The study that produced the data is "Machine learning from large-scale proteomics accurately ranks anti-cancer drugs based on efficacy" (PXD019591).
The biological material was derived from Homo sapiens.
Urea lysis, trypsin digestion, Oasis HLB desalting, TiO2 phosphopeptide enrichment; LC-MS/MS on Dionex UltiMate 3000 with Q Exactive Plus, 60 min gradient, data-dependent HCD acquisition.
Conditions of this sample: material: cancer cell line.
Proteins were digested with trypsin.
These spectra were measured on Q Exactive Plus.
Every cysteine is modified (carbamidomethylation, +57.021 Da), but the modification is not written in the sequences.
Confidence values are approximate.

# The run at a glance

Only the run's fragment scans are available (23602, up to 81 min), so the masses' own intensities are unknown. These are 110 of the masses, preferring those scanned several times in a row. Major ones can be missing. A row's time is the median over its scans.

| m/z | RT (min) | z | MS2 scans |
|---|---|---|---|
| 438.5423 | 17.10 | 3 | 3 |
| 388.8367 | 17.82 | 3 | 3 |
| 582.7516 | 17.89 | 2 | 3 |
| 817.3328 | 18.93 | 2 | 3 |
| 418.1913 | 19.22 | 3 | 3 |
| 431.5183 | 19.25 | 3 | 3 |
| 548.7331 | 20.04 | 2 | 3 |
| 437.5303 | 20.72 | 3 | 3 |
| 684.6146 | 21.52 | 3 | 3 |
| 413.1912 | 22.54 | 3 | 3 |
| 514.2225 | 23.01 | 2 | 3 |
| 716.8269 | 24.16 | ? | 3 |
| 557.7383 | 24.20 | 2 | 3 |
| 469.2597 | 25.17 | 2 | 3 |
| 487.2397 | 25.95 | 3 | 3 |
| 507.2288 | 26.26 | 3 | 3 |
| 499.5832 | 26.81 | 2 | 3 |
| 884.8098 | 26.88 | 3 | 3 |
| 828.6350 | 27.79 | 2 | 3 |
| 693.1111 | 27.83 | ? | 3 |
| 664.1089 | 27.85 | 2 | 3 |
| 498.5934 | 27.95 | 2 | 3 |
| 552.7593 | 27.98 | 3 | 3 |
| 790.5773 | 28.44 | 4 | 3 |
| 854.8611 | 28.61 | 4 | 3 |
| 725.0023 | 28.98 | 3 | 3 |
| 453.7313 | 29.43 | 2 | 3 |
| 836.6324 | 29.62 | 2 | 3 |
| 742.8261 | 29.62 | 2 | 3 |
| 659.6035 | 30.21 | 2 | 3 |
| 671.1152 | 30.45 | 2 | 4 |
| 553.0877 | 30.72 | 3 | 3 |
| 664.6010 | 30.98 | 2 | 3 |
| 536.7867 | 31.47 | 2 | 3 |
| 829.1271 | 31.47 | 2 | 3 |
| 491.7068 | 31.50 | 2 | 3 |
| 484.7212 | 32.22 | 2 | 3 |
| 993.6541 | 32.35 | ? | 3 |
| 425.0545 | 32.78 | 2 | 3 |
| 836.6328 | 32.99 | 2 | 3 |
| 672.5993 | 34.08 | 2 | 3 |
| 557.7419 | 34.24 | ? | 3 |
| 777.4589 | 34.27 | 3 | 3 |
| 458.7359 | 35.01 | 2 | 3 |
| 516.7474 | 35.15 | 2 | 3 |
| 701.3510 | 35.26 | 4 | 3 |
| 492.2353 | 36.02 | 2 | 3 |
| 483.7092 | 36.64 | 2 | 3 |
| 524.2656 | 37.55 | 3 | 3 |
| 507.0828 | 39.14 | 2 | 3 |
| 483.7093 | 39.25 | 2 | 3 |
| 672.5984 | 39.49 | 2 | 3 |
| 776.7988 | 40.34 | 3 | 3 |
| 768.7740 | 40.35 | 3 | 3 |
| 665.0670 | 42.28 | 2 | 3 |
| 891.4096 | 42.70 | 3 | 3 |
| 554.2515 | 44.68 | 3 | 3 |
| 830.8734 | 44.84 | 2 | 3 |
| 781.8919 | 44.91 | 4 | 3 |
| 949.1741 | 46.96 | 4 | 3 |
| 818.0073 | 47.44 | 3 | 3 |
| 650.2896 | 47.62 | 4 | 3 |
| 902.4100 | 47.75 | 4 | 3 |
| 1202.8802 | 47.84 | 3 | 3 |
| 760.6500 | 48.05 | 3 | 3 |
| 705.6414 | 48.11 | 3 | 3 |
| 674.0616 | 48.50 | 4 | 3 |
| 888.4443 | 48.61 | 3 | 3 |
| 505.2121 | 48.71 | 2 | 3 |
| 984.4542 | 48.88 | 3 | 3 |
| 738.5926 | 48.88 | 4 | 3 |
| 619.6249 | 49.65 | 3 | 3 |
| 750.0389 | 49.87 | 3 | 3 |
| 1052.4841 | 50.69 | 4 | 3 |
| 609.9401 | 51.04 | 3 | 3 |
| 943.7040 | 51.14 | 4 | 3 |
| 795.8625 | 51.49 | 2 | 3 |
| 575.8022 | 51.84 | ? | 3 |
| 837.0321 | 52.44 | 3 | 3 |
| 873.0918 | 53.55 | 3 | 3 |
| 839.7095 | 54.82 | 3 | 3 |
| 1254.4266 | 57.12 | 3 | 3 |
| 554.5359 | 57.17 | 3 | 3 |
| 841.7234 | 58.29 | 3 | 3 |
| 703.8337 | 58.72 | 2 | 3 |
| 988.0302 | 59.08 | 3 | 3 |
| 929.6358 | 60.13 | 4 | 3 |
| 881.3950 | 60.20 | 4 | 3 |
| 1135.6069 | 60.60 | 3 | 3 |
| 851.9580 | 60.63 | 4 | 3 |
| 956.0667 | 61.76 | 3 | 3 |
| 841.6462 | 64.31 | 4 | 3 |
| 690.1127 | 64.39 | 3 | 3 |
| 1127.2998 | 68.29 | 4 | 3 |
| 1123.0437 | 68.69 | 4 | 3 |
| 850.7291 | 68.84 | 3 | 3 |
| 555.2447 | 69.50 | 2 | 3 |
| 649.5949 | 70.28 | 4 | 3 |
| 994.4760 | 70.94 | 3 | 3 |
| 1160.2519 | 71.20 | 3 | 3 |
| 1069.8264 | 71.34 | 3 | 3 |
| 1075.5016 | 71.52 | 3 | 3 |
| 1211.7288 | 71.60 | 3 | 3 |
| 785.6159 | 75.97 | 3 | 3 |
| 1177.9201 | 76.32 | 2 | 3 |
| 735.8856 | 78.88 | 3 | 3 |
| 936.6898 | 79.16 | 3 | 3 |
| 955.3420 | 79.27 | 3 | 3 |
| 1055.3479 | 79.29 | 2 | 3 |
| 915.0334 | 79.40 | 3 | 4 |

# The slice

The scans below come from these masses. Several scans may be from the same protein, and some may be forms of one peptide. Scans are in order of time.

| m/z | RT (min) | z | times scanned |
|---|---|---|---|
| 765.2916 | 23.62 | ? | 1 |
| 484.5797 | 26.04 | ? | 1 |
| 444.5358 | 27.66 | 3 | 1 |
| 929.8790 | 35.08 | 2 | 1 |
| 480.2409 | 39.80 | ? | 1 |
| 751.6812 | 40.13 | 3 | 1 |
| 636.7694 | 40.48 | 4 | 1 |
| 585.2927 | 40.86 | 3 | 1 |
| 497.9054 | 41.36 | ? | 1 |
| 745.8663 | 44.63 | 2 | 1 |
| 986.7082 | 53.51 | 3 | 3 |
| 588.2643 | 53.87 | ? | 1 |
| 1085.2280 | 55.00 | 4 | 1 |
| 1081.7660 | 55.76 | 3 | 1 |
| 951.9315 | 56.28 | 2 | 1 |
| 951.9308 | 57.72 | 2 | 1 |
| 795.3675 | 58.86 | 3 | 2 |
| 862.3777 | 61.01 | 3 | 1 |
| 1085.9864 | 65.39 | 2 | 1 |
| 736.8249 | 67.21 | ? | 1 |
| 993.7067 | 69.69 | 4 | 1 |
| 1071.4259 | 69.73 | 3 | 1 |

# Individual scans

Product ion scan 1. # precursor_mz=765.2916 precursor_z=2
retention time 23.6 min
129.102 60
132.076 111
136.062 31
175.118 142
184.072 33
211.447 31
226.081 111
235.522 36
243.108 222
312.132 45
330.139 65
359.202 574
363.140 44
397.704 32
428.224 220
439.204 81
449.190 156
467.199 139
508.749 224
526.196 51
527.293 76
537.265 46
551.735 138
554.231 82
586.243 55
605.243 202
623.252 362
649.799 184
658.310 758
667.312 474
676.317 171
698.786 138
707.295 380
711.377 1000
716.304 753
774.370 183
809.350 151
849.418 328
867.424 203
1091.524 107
Peak assignments: 175.118 is y(1) | 226.081 is b(2)-NH3 | 243.108 is b(2) | 312.132 is b(3)-H2O | 330.139 is b(3) | 359.202 is y(3) | 428.224 is y(4)-H3PO4 | 439.204 is a(4) | 449.190 is b(4)-H2O | 467.199 is b(4) | 526.196 is y(4) | 527.293 is y(5)-H3PO4 | 551.735 is y(10)-H3PO4^2 | 554.231 is b(5) | 623.252 is b(6)-H3PO4 | 711.377 is y(7)-H3PO4 | 716.304 is parent-H3PO4^2 | 809.350 is y(7)
Best match: NQSHSS[+79.9663]PSVS[+79.9663]PSR, probability 0.95 / NQSHS[+79.9663]SPSVS[+79.9663]PSR, probability 0.05

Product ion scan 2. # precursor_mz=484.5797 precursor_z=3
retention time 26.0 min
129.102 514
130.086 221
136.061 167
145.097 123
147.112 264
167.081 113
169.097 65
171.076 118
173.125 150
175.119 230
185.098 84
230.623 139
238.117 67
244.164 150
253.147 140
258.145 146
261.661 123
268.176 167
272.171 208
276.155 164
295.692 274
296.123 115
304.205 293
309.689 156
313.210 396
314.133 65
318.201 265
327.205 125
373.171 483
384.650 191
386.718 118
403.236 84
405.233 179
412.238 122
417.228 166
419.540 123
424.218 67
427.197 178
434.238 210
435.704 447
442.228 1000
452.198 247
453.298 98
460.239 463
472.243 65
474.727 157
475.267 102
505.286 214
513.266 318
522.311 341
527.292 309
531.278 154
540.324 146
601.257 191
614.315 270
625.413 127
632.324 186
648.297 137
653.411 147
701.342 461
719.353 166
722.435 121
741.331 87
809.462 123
Peak assignments: 129.102 is y(1)-H2O | 130.086 is y(1)-NH3 | 147.112 is y(1) | 169.097 is internal-PA | 230.623 is y(4)^2 | 258.145 is y(2)-H2O | 261.661 is b(5)-H2O^2 | 268.176 is b(2)-NH3 | 276.155 is y(2) | 296.123 is internal-PSE-H2O | 314.133 is internal-PSE | 318.201 is b(6)-H2O^2 | 327.205 is b(6)^2 | 412.238 is b(8)-H3PO4^2 | 442.228 is y(4)-H2O | 453.298 is b(4) | 460.239 is y(4) | 513.266 is y(5)-H2O | 522.311 is b(5)-H2O | 531.278 is y(5) | 540.324 is b(5) | 614.315 is y(6)-H2O | 625.413 is a(6) | 632.324 is y(6) | 653.411 is b(6) | 701.342 is y(7)-H3PO4 | 722.435 is b(7)-H3PO4
Best match: KRPASLS[+79.9663]TAPSEK, probability 0.50 / KRPAS[+79.9663]LSTAPSEK, probability 0.30 / KRPASLST[+79.9663]APSEK, probability 0.15

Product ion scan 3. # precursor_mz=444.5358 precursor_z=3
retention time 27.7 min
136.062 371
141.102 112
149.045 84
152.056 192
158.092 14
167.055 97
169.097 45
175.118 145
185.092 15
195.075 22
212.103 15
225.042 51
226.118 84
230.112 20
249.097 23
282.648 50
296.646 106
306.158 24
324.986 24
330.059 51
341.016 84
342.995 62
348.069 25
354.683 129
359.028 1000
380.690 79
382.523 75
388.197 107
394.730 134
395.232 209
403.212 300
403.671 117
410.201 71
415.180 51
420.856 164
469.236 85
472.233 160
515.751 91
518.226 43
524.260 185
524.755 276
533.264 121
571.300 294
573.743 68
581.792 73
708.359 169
Peak assignments: 141.102 is a(2) | 158.092 is y(1)-NH3 | 169.097 is b(2) | 175.118 is y(1) | 306.158 is y(2) | 354.683 is y(6)-H3PO4^2 | 403.212 is y(3) | 403.671 is y(6)^2 | 420.856 is y(10)^3 | 469.236 is y(8)-H3PO4^2 | 472.233 is y(4)-H3PO4 | 518.226 is y(8)^2 | 533.264 is y(9)-H3PO4^2 | 571.300 is y(5)-H3PO4 | 573.743 is y(9)-NH3^2 | 581.792 is y(10)-H3PO4^2 | 708.359 is y(6)-H3PO4
Best match: APQTQHVS[+79.9663]PMR, probability 0.99

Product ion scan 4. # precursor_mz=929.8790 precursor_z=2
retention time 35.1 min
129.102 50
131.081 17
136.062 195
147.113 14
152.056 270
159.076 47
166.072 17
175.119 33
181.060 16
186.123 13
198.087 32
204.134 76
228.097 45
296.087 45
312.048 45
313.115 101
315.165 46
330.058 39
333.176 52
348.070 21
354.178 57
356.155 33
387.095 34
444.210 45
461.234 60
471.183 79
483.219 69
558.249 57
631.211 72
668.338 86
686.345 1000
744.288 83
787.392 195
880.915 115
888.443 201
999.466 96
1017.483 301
Peak assignments: 129.102 is y(1)-H2O | 131.081 is a(2) | 147.113 is y(1) | 159.076 is b(2) | 186.123 is y(2)-H2O | 204.134 is y(2) | 228.097 is b(3)-H3PO4 | 315.165 is y(3)-H2O | 333.176 is y(3) | 354.178 is internal-PGAQ | 356.155 is b(4)-H3PO4 | 444.210 is y(4)-NH3 | 461.234 is y(4) | 471.183 is b(5)-H3PO4 | 483.219 is internal-PGAQE | 631.211 is b(6)-H3PO4 | 668.338 is y(7)-H2O | 686.345 is y(7) | 787.392 is y(8) | 888.443 is y(9) | 999.466 is y(10)-H2O | 1017.483 is y(10)
Best match: SAS[+79.9663]QDCIETTPGAQEGK, probability 0.98

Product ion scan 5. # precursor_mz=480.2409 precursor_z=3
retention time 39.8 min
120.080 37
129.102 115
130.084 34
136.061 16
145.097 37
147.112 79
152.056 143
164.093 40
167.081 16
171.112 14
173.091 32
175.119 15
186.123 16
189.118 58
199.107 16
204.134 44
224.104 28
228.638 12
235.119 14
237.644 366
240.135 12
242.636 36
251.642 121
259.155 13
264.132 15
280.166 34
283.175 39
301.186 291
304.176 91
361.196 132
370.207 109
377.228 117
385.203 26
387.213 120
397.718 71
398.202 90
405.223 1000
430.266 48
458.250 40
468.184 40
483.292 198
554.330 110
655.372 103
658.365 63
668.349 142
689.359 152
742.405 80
Peak assignments: 120.080 is immonium F | 129.102 is y(1)-H2O | 130.084 is y(1)-NH3 | 145.097 is internal-TA-CO | 147.112 is y(1) | 171.112 is internal-TP-CO | 173.091 is internal-TA | 186.123 is y(2)-H2O | 199.107 is internal-TP | 204.134 is y(2) | 242.636 is b(4)-H2O^2 | 251.642 is b(4)^2 | 283.175 is y(3)-H2O | 301.186 is y(3) | 304.176 is b(2) | 370.207 is y(4)-H3PO4 | 377.228 is a(3) | 385.203 is b(7)-H2O^2 | 387.213 is b(3)-H2O | 405.223 is b(3) | 468.184 is y(4) | 483.292 is y(5)-H3PO4 | 554.330 is y(6)-H3PO4 | 655.372 is y(7)-H3PO4 | 668.349 is b(6)-H2O | 742.405 is y(8)-H3PO4
Best match: RFTPPSTALS[+79.9663]PGK, probability 0.99

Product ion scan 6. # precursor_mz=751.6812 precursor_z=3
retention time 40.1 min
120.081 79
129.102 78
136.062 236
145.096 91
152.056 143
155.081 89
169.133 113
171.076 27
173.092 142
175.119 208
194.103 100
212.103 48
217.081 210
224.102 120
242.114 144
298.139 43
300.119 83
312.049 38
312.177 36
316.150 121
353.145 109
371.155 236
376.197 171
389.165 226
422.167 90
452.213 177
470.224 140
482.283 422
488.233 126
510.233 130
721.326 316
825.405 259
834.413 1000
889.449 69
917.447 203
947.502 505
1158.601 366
Peak assignments: 145.096 is a(2) | 155.081 is b(2)-H2O | 173.092 is b(2) | 175.119 is y(1) | 212.103 is internal-PN | 217.081 is internal-SE | 242.114 is b(3)-H2O | 298.139 is internal-SEV-H2O | 312.177 is y(2) | 316.150 is internal-SEV | 371.155 is b(4)-H2O | 376.197 is y(7)^2 | 389.165 is b(4) | 470.224 is b(5)-H2O | 482.283 is y(4) | 488.233 is b(5) | 834.413 is y(17)-H3PO4^2 | 947.502 is y(9) | 1158.601 is y(11)
Best match: ATSEVPGSQAS[+79.9663]PNPVPGDGLHR, probability 0.75 / ATSEVPGS[+79.9663]QASPNPVPGDGLHR, probability 0.15

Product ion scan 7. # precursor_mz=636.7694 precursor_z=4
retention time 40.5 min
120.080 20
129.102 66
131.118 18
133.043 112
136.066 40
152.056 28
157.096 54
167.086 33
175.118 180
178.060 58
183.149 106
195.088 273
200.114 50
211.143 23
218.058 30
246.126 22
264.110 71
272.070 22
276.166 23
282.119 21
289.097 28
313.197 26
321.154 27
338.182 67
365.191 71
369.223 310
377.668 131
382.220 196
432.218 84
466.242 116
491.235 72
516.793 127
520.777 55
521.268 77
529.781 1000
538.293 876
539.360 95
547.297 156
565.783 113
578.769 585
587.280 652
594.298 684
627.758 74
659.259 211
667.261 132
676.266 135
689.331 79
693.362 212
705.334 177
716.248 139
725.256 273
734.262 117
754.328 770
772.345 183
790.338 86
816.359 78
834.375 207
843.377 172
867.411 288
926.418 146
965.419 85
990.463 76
Peak assignments: 133.043 is immonium C(cam) | 175.118 is y(1) | 195.088 is b(2) | 264.110 is b(3)-H2O | 282.119 is b(3) | 289.097 is internal-CGA | 321.154 is y(2)-NH3 | 338.182 is y(2) | 377.668 is y(6)^2 | 466.242 is y(3) | 594.298 is y(5) | 725.256 is b(13)-H2O^2 | 734.262 is b(13)^2 | 754.328 is y(6) | 790.338 is b(15)-H3PO4^2 | 867.411 is y(7)
Best match: GHSTGYESDNHTT[+79.9663]PILCGAQYR, probability 0.40 / GHSTGYES[+79.9663]DNHTTPILCGAQYR, probability 0.15 / GHSTGY[+79.9663]ESDNHTTPILCGAQYR, probability 0.15 / GHSTGYESDNHT[+79.9663]TPILCGAQYR, probability 0.10

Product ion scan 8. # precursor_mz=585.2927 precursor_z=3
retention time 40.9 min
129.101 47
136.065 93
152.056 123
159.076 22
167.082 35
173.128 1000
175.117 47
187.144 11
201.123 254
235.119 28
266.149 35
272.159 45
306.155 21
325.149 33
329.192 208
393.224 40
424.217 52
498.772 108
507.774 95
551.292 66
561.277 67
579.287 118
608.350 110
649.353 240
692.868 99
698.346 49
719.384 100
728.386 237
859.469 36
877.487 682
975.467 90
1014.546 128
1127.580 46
Peak assignments: 159.076 is internal-AS | 173.128 is a(2) | 175.117 is y(1) | 201.123 is b(2) | 235.119 is internal-HP | 272.159 is b(3) | 306.155 is internal-HPA | 329.192 is y(3) | 507.774 is y(10)-H3PO4^2 | 579.287 is parent-H2O^3 | 608.350 is y(6)-H3PO4 | 649.353 is y(13)-H3PO4^2 | 692.868 is y(14)-H3PO4^2 | 698.346 is y(13)^2 | 728.386 is y(15)-H3PO4^2 | 877.487 is y(9)-H3PO4 | 975.467 is y(9) | 1014.546 is y(10)-H3PO4 | 1127.580 is b(12)-H2O
Best match: SIASPSVHPATPIS[+79.9663]PGR, probability 0.85 / SIASPSVHPAT[+79.9663]PISPGR, probability 0.15

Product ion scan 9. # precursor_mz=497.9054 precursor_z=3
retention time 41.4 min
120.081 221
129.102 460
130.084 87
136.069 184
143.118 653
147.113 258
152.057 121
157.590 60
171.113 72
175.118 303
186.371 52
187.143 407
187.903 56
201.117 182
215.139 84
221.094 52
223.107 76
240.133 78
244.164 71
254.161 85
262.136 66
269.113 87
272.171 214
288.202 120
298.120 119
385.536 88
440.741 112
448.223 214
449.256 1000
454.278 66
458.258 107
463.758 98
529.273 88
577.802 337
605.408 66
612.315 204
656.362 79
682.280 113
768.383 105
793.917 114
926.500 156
Peak assignments: 129.102 is y(1)-H2O | 130.084 is y(1)-NH3 | 143.118 is a(2) | 147.113 is y(1) | 171.113 is b(2) | 240.133 is b(3)-H3PO4 | 262.136 is y(2) | 385.536 is y(10)^3 | 463.758 is y(8)^2 | 529.273 is y(9)^2 | 577.802 is y(10)^2 | 612.315 is y(11)-H3PO4^2 | 656.362 is y(6) | 926.500 is y(8)
Best match: GIS[+79.9663]PMNRPPLSDK, probability 0.99

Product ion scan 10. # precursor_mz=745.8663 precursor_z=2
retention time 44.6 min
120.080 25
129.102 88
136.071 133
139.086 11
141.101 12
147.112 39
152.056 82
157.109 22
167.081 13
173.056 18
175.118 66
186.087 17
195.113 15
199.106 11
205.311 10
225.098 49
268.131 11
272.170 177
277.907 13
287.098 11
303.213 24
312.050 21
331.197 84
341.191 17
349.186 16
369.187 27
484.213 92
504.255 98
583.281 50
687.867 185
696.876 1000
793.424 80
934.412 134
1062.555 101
Peak assignments: 129.102 is y(1)-H2O | 147.112 is y(1) | 331.197 is y(3) | 341.191 is a(3) | 369.187 is b(3) | 484.213 is b(4) | 504.255 is y(9)^2 | 583.281 is b(5) | 696.876 is parent-H3PO4^2 | 793.424 is b(7) | 1062.555 is b(10)-H3PO4
Best match: RPDDVPLSLS[+79.9663]PSK, probability 0.70 / RPDDVPLS[+79.9663]LSPSK, probability 0.30

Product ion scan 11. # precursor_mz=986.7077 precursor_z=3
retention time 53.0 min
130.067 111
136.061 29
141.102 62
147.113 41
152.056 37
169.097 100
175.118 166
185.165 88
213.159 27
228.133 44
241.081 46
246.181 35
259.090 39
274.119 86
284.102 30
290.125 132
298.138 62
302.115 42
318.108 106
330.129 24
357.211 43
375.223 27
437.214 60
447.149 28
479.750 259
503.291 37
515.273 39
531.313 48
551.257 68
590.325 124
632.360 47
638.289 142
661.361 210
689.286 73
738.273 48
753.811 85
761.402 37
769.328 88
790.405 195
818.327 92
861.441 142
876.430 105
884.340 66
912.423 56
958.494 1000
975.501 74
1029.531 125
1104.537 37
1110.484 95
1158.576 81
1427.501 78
Peak assignments: 141.102 is internal-AP-CO | 169.097 is internal-AP | 175.118 is y(1) | 185.165 is a(2) | 213.159 is b(2) | 241.081 is internal-EE-H2O | 259.090 is internal-EE | 298.138 is internal-EAP | 330.129 is internal-EEA | 479.750 is y(10)^2 | 503.291 is y(5) | 515.273 is y(11)^2 | 590.325 is y(6) | 661.361 is y(7) | 790.405 is y(8) | 861.441 is y(9) | 912.423 is b(8) | 958.494 is y(10) | 1029.531 is y(11) | 1110.484 is b(10)-H3PO4 | 1158.576 is y(12)
Best match: VIGQDHDFS[+79.9663]ES[+79.9663]S[+79.9663]EEEAPAEASSGALR, probability 0.85

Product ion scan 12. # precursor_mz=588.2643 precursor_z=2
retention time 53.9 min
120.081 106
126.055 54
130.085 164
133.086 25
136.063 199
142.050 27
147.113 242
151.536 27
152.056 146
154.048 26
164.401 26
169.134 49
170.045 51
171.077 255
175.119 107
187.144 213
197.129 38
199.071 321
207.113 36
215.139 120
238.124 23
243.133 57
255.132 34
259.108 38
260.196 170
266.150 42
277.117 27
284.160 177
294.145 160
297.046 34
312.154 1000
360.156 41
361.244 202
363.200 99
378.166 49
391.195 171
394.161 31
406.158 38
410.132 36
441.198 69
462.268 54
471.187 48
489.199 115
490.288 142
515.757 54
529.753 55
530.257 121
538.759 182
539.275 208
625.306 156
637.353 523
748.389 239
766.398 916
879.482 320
Peak assignments: 120.081 is immonium F | 130.085 is y(1)-NH3 | 147.113 is y(1) | 187.144 is internal-TL-CO | 197.129 is internal-TL-H2O | 199.071 is b(2)-H3PO4 | 215.139 is internal-TL | 243.133 is internal-EL | 259.108 is internal-EF-H2O | 260.196 is y(2) | 277.117 is internal-EF | 297.046 is b(2) | 312.154 is b(3)-H3PO4 | 360.156 is internal-FET-H2O | 361.244 is y(3) | 378.166 is internal-FET | 406.158 is internal-EFE | 410.132 is b(3) | 441.198 is b(4)-H3PO4 | 490.288 is y(4) | 539.275 is parent-H3PO4^2 | 637.353 is y(5) | 748.389 is y(6)-H2O | 766.398 is y(6) | 879.482 is y(7)
Best match: S[+79.9663]ELEFETLK, probability 0.99

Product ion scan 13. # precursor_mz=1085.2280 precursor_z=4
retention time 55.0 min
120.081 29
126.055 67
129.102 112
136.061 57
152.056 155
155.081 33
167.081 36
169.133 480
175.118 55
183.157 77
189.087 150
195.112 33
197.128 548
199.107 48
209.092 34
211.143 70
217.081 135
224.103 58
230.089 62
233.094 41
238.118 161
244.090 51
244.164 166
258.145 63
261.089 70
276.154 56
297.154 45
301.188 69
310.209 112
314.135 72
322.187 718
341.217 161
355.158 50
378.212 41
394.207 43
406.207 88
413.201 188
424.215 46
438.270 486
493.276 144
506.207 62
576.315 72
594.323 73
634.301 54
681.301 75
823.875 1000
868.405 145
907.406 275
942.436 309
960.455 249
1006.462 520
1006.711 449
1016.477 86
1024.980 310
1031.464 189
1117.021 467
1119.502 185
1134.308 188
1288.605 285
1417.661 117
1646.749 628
Peak assignments: 120.081 is immonium F | 175.118 is y(1) | 189.087 is a(2) | 217.081 is b(2) | 310.209 is internal-PVI | 314.135 is b(3) | 322.187 is y(2) | 341.217 is internal-QIV | 413.201 is b(4) | 438.270 is internal-PQIV | 681.301 is y(5) | 960.455 is y(16)^2 | 1006.462 is y(8) | 1024.980 is y(17)^2
Best match: SEPVINNDNPLES[+79.9663]NDEKEGQEATCSRPQIVPEPM[+15.9949]DFR, probability 0.90

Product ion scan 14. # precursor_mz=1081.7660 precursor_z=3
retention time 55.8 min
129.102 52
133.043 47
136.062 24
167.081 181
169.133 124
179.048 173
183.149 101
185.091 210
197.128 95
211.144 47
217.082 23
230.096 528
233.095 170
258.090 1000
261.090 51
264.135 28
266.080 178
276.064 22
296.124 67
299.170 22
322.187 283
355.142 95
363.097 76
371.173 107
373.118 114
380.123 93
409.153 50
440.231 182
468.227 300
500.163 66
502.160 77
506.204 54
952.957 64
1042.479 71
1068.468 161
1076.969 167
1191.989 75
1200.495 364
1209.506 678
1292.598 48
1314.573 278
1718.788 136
Peak assignments: 133.043 is immonium C(cam) | 179.048 is y(1) | 233.095 is a(2) | 261.090 is b(2) | 266.080 is y(2) | 299.170 is internal-GIQ | 355.142 is internal-PCP | 363.097 is y(3)-NH3 | 371.173 is internal-CPL | 373.118 is internal-PCD | 380.123 is y(3) | 468.227 is internal-PCPL | 500.163 is b(4)-H2O | 502.160 is internal-PCDE | 1042.479 is y(9) | 1209.506 is y(21)-H3PO4^2 | 1314.573 is y(23)-H3PO4^2 | 1718.788 is y(15)
Best match: EMPCPLPCDEES[+79.9663]PEAELHNHGIQINSC, probability 0.90

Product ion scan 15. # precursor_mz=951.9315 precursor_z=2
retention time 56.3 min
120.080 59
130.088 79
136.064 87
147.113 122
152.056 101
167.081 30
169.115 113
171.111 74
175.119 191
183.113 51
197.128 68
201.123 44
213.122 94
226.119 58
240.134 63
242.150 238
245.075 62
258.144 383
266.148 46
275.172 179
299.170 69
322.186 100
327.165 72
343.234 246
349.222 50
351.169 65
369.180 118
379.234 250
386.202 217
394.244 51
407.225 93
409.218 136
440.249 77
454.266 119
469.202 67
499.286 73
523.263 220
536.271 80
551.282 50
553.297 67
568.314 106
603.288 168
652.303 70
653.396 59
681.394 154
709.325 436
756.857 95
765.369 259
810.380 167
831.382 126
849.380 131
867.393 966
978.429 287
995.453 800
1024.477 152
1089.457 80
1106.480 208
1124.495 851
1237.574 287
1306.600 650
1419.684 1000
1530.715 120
Peak assignments: 120.080 is immonium F | 171.111 is internal-GL | 175.119 is y(1) | 240.134 is b(3)-H2O | 242.150 is internal-LQ | 258.144 is b(3) | 299.170 is internal-GLQ | 322.186 is y(2) | 369.180 is b(4)-NH3 | 386.202 is b(4) | 409.218 is y(3) | 499.286 is b(5) | 523.263 is y(4) | 652.303 is y(5) | 681.394 is b(7)-H3PO4 | 709.325 is y(6) | 849.380 is y(8)-H2O | 867.393 is y(8) | 978.429 is y(9)-NH3 | 995.453 is y(9) | 1106.480 is y(10)-H2O | 1124.495 is y(10) | 1237.574 is y(11) | 1306.600 is y(12)-H3PO4 | 1419.684 is y(13)-H3PO4
Best match: SGLQLS[+79.9663]LEQGTGENSFR, probability 0.99

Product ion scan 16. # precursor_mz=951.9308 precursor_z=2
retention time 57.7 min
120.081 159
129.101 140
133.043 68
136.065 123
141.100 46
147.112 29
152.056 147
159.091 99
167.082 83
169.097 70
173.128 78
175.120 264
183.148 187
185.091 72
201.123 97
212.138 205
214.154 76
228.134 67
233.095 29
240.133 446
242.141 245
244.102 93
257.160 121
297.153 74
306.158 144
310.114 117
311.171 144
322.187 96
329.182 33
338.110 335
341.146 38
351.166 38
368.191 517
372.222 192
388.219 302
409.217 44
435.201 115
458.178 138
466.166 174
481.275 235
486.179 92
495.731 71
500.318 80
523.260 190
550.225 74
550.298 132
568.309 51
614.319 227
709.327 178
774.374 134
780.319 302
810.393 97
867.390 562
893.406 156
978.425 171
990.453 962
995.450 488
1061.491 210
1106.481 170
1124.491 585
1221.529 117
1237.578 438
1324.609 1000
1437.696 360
The same precursor as scan 15. A modification may sit on another residue here, which would move the fragments between the two sites. The peaks in common include that scan's y(2), y(3), y(4), y(6), y(8), y(9), y(10) and y(11).
Peak assignments: 120.081 is immonium F | 173.128 is internal-LS-CO | 175.120 is y(1) | 201.123 is internal-LS | 240.133 is b(3)-H3PO4 | 310.114 is a(3) | 311.171 is internal-QLS-H2O | 322.187 is y(2) | 329.182 is internal-QLS | 338.110 is b(3) | 368.191 is b(4)-H3PO4 | 409.217 is y(3) | 466.166 is b(4) | 481.275 is b(5)-H3PO4 | 523.260 is y(4) | 568.309 is b(6)-H3PO4 | 709.327 is y(6) | 774.374 is y(14)-H2O^2 | 867.390 is y(8) | 978.425 is y(9)-NH3 | 995.450 is y(9) | 1106.481 is y(10)-H2O | 1124.491 is y(10) | 1237.578 is y(11) | 1324.609 is y(12) | 1437.696 is y(13)
Best match: S[+79.9663]GLQLSLEQGTGENSFR, probability 0.99

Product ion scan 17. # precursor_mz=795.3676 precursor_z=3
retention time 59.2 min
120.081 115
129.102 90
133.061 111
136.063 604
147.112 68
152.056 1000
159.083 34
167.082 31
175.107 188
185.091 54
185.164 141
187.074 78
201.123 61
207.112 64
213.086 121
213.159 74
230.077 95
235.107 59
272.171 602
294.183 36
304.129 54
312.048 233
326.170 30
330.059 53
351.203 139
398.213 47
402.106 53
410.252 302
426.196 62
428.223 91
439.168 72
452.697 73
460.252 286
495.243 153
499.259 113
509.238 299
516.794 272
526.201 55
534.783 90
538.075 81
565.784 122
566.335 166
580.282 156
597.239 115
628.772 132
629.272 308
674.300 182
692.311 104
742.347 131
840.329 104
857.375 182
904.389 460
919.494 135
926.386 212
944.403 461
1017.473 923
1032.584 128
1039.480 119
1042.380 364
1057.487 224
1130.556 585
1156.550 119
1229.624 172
Peak assignments: 167.082 is internal-PS-H2O | 185.091 is internal-PS | 185.164 is internal-IV-CO | 201.123 is internal-LS | 213.086 is internal-PD | 213.159 is internal-IV | 230.077 is internal-DN | 272.171 is y(2) | 326.170 is internal-PDI | 410.252 is b(4)-H3PO4 | 428.223 is y(4)-H3PO4 | 439.168 is y(3) | 452.697 is b(8)^2 | 460.252 is b(9)-H3PO4^2 | 499.259 is y(5)-H3PO4 | 509.238 is b(9)^2 | 516.794 is b(10)-H3PO4^2 | 526.201 is y(4) | 565.784 is b(10)^2 | 597.239 is y(5) | 674.300 is b(6)-H2O | 692.311 is b(6) | 742.347 is y(7)-H3PO4 | 840.329 is y(7) | 857.375 is y(8)-H3PO4 | 904.389 is b(8) | 919.494 is b(9)-H3PO4 | 944.403 is y(9)-H3PO4 | 1017.473 is b(9) | 1032.584 is b(10)-H3PO4 | 1042.380 is y(9) | 1057.487 is y(10)-H3PO4 | 1130.556 is b(10) | 1156.550 is y(11)-H3PO4 | 1229.624 is b(11)
Best match: GRLT[+79.9663]PSPDIIVLSDNEASS[+79.9663]PR, probability 0.85 / GRLTPS[+79.9663]PDIIVLSDNEASS[+79.9663]PR, probability 0.10

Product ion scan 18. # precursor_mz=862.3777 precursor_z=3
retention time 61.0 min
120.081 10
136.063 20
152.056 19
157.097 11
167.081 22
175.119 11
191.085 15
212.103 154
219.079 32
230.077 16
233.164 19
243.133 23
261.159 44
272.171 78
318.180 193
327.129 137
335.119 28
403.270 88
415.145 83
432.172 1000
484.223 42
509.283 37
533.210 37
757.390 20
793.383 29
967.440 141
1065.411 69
Peak assignments: 175.119 is y(1) | 191.085 is a(2) | 219.079 is b(2) | 272.171 is y(2) | 484.223 is b(5)-H3PO4 | 509.283 is y(5)-H3PO4 | 533.210 is y(9)^2 | 967.440 is y(9)-H3PO4 | 1065.411 is y(9)
Best match: SMVS[+79.9663]PVPSPTGTISVPNSCPAS[+79.9663]PR, probability 0.60 / SMVSPVPS[+79.9663]PTGTISVPNSCPAS[+79.9663]PR, probability 0.15

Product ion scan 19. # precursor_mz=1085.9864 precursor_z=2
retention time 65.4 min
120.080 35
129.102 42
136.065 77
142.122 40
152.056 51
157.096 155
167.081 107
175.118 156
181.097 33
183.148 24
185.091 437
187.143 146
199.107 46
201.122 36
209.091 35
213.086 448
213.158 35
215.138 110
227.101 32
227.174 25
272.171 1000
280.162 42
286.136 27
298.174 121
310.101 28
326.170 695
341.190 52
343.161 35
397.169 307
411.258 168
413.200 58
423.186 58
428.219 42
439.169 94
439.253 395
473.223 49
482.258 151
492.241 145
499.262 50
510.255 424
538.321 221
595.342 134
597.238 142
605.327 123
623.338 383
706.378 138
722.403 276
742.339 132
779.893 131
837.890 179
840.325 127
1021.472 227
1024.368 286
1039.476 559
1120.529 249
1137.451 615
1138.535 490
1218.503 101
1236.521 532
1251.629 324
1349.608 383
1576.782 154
Relative to scan 17, this peptide measures about 213.12 Da lighter. The peaks in common include that scan's y(2), y(3), y(5) and y(7).
Peak assignments: 175.118 is y(1) | 187.143 is a(2) | 215.138 is b(2) | 272.171 is y(2) | 326.170 is internal-PDI | 341.190 is y(3)-H3PO4 | 397.169 is internal-PSPD | 413.200 is internal-SPDI | 428.219 is y(4)-H3PO4 | 439.169 is y(3) | 439.253 is internal-PDII | 499.262 is y(5)-H3PO4 | 510.255 is internal-PSPDI | 538.321 is internal-PDIIV | 597.238 is y(5) | 623.338 is internal-PSPDII | 706.378 is b(7)-H2O | 742.339 is y(7)-H3PO4 | 837.890 is y(15)-H3PO4^2 | 840.325 is y(7) | 1024.368 is y(9)-H3PO4 | 1137.451 is y(10)-H3PO4 | 1236.521 is y(11)-H3PO4 | 1349.608 is y(12)-H3PO4
Best match: LTPSPDIIVLS[+79.9663]DNEASS[+79.9663]PR, probability 0.99

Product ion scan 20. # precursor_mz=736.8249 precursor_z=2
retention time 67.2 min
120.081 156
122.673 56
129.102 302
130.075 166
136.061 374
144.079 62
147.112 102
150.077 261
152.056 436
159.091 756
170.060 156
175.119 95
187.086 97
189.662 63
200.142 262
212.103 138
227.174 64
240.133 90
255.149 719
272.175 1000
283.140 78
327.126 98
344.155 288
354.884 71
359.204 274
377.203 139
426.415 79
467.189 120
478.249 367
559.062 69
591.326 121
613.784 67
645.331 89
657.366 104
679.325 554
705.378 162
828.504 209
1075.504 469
Peak assignments: 129.102 is y(1)-H2O | 147.112 is y(1) | 159.091 is immonium W | 272.175 is a(2) | 377.203 is y(3) | 478.249 is y(4) | 591.326 is y(5) | 705.378 is y(6) | 1075.504 is y(9)-H3PO4
Best match: WIS[+79.9663]DWNLTTEK, probability 0.99

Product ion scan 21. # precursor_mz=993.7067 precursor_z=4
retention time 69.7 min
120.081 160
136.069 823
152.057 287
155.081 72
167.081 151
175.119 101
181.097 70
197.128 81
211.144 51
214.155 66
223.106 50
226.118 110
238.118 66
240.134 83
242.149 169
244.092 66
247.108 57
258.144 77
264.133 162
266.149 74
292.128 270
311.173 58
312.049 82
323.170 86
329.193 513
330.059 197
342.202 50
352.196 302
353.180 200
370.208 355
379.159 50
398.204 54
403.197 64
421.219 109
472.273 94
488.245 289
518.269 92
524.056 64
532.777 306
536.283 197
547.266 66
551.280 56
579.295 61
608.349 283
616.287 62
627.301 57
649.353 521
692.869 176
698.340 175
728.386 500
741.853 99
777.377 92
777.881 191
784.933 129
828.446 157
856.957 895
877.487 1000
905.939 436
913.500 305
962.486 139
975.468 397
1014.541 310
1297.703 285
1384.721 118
Peak assignments: 155.081 is internal-PG | 175.119 is y(1) | 211.144 is internal-PI | 214.155 is a(2) | 226.118 is internal-QP | 240.134 is internal-LGS-H2O | 242.149 is b(2) | 244.092 is internal-DQ | 258.144 is internal-LGS | 264.133 is internal-YQ-CO | 292.128 is internal-YQ | 329.193 is y(3) | 352.196 is b(3)-H2O | 353.180 is b(3)-NH3 | 370.208 is b(3) | 379.159 is internal-QSY | 421.219 is internal-PSVH | 518.269 is internal-PSVHP | 536.283 is b(5)-H3PO4 | 608.349 is y(6)-H3PO4 | 649.353 is y(13)-H3PO4^2 | 692.869 is y(14)-H3PO4^2 | 698.340 is y(13)^2 | 728.386 is y(15)-H3PO4^2 | 741.853 is y(14)^2 | 777.377 is y(15)^2 | 784.933 is y(16)-H3PO4^2 | 828.446 is y(17)-H3PO4^2 | 856.957 is y(18)-H3PO4^2 | 877.487 is y(9)-H3PO4 | 905.939 is y(18)^2 | 913.500 is y(19)-H3PO4^2 | 962.486 is y(19)^2 | 975.468 is y(9) | 1014.541 is y(10)-H3PO4 | 1297.703 is y(13)-H3PO4 | 1384.721 is y(14)-H3PO4
Best match: QIQPS[+79.9663]PPWSYDQSYQYLGSIASPSVHPATPIS[+79.9663]PGR, probability 0.50 / QIQPSPPWS[+79.9663]YDQSYQYLGSIASPSVHPATPIS[+79.9663]PGR, probability 0.10 / QIQPSPPWSYDQS[+79.9663]YQYLGSIASPSVHPATPIS[+79.9663]PGR, probability 0.10 / QIQPSPPWSYDQSY[+79.9663]QYLGSIASPSVHPATPIS[+79.9663]PGR, probability 0.10

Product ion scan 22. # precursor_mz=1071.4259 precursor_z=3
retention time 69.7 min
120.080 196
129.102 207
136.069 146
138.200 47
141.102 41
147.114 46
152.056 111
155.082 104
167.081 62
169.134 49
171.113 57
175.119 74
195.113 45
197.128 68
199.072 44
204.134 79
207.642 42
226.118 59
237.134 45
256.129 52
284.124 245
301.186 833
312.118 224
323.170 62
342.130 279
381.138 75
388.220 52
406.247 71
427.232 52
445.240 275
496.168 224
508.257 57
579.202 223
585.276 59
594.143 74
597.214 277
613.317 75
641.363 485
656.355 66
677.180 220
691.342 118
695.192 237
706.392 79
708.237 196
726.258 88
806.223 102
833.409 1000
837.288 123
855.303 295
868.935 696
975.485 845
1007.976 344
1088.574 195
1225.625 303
Peak assignments: 120.080 is immonium F | 129.102 is y(1)-H2O | 147.114 is y(1) | 155.082 is internal-PG | 169.134 is internal-PV-CO | 171.113 is internal-LG | 197.128 is internal-PV | 204.134 is y(2) | 237.134 is internal-VH | 284.124 is internal-DAP | 301.186 is y(3) | 312.118 is b(3)-H3PO4 | 342.130 is internal-PED | 388.220 is y(4) | 427.232 is y(5)-H2O | 445.240 is y(5) | 594.143 is b(5)-H3PO4 | 613.317 is y(13)^2 | 641.363 is y(7) | 691.342 is internal-PEDVHL | 695.192 is b(6)-H3PO4 | 833.409 is y(17)^2 | 868.935 is y(18)^2 | 975.485 is y(11) | 1007.976 is y(20)^2 | 1088.574 is y(12) | 1225.625 is y(13)
Best match: [+42.0106]-AS[+79.9663]ES[+79.9663]DTEEFYDAPEDVHLGGGYPVGSPGK, probability 0.75 / [+42.0106]-AS[+79.9663]ESDT[+79.9663]EEFYDAPEDVHLGGGYPVGSPGK, probability 0.15 / [+42.0106]-ASES[+79.9663]DT[+79.9663]EEFYDAPEDVHLGGGYPVGSPGK, probability 0.05

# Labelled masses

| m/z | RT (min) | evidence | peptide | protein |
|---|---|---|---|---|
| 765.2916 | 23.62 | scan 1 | NQSHSS[+79.9663]PSVS[+79.9663]PSR (site uncertain) | RBBP6 |
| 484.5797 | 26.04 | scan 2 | KRPASLS[+79.9663]TAPSEK (site uncertain) | CEP131 |
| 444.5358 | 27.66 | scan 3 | APQTQHVS[+79.9663]PMR | EEF1D |
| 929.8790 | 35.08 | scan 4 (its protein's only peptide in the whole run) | SAS[+79.9663]QDCIETTPGAQEGK | APBA2 (rests on one peptide) |
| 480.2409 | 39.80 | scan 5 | RFTPPSTALS[+79.9663]PGK | RUNX1 |
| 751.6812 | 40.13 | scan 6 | ATSEVPGSQAS[+79.9663]PNPVPGDGLHR (site uncertain) | TOE1 |
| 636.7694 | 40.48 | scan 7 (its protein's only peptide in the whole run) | GHSTGYESDNHTT[+79.9663]PILCGAQYR (only a guess) | WT1, if the peptide is right (rests on one peptide) |
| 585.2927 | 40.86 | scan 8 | SIASPSVHPATPIS[+79.9663]PGR (site uncertain) | RUNX1 |
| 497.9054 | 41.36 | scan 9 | GIS[+79.9663]PMNRPPLSDK | FYTTD1 |
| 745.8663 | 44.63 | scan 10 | RPDDVPLSLS[+79.9663]PSK (site uncertain) | LRWD1 |
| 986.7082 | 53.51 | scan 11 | VIGQDHDFS[+79.9663]ES[+79.9663]S[+79.9663]EEEAPAEASSGALR | SP100 |
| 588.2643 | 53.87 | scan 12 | S[+79.9663]ELEFETLK | WDR44 |
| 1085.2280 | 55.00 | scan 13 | SEPVINNDNPLES[+79.9663]NDEKEGQEATCSRPQIVPEPM[+15.9949]DFR | SP100 |
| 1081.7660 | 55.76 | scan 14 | EMPCPLPCDEES[+79.9663]PEAELHNHGIQINSC | SP100 |
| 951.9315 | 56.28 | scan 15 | SGLQLS[+79.9663]LEQGTGENSFR | SP100 |
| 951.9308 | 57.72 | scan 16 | S[+79.9663]GLQLSLEQGTGENSFR | SP100 |
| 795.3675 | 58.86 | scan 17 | GRLT[+79.9663]PSPDIIVLSDNEASS[+79.9663]PR (site uncertain) | GATAD2B |
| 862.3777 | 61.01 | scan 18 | SMVS[+79.9663]PVPSPTGTISVPNSCPAS[+79.9663]PR (uncertain) | FOXK1, if the peptide is right |
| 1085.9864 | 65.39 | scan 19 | LTPSPDIIVLS[+79.9663]DNEASS[+79.9663]PR | GATAD2B |
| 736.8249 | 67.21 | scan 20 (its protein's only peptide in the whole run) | WIS[+79.9663]DWNLTTEK | EIF3M (rests on one peptide) |
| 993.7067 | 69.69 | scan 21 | QIQPS[+79.9663]PPWSYDQSYQYLGSIASPSVHPATPIS[+79.9663]PGR (only a guess) | RUNX1, if the peptide is right |
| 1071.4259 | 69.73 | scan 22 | [+42.0106]-AS[+79.9663]ES[+79.9663]DTEEFYDAPEDVHLGGGYPVGSPGK (site uncertain) | WDR44 |

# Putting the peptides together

- Scans 5 and 8: 2 peptides of Runt-related transcription factor 1 (RUNX1, Q01196). These scans cover residues 12-24 and 263-279 of its 453 residues. Scan 21 may belong here too.
- Scans 11, 13, 14, 15 and 16: 4 peptides of Nuclear autoantigen Sp-100 (SP100, P23497). These scans cover residues 166-182, 263-289, 350-386 and 399-424 of its 879 residues.
- Scans 12 and 22: 2 peptides of WD repeat-containing protein 44 (WDR44, Q5JSH3). These scans cover residues 2-30 and 262-270 of its 913 residues.
- Scans 17 and 19: 2 peptides of Transcriptional repressor p66-beta (GATAD2B, Q8WXI9). These scans cover residues 117-137 of its 593 residues.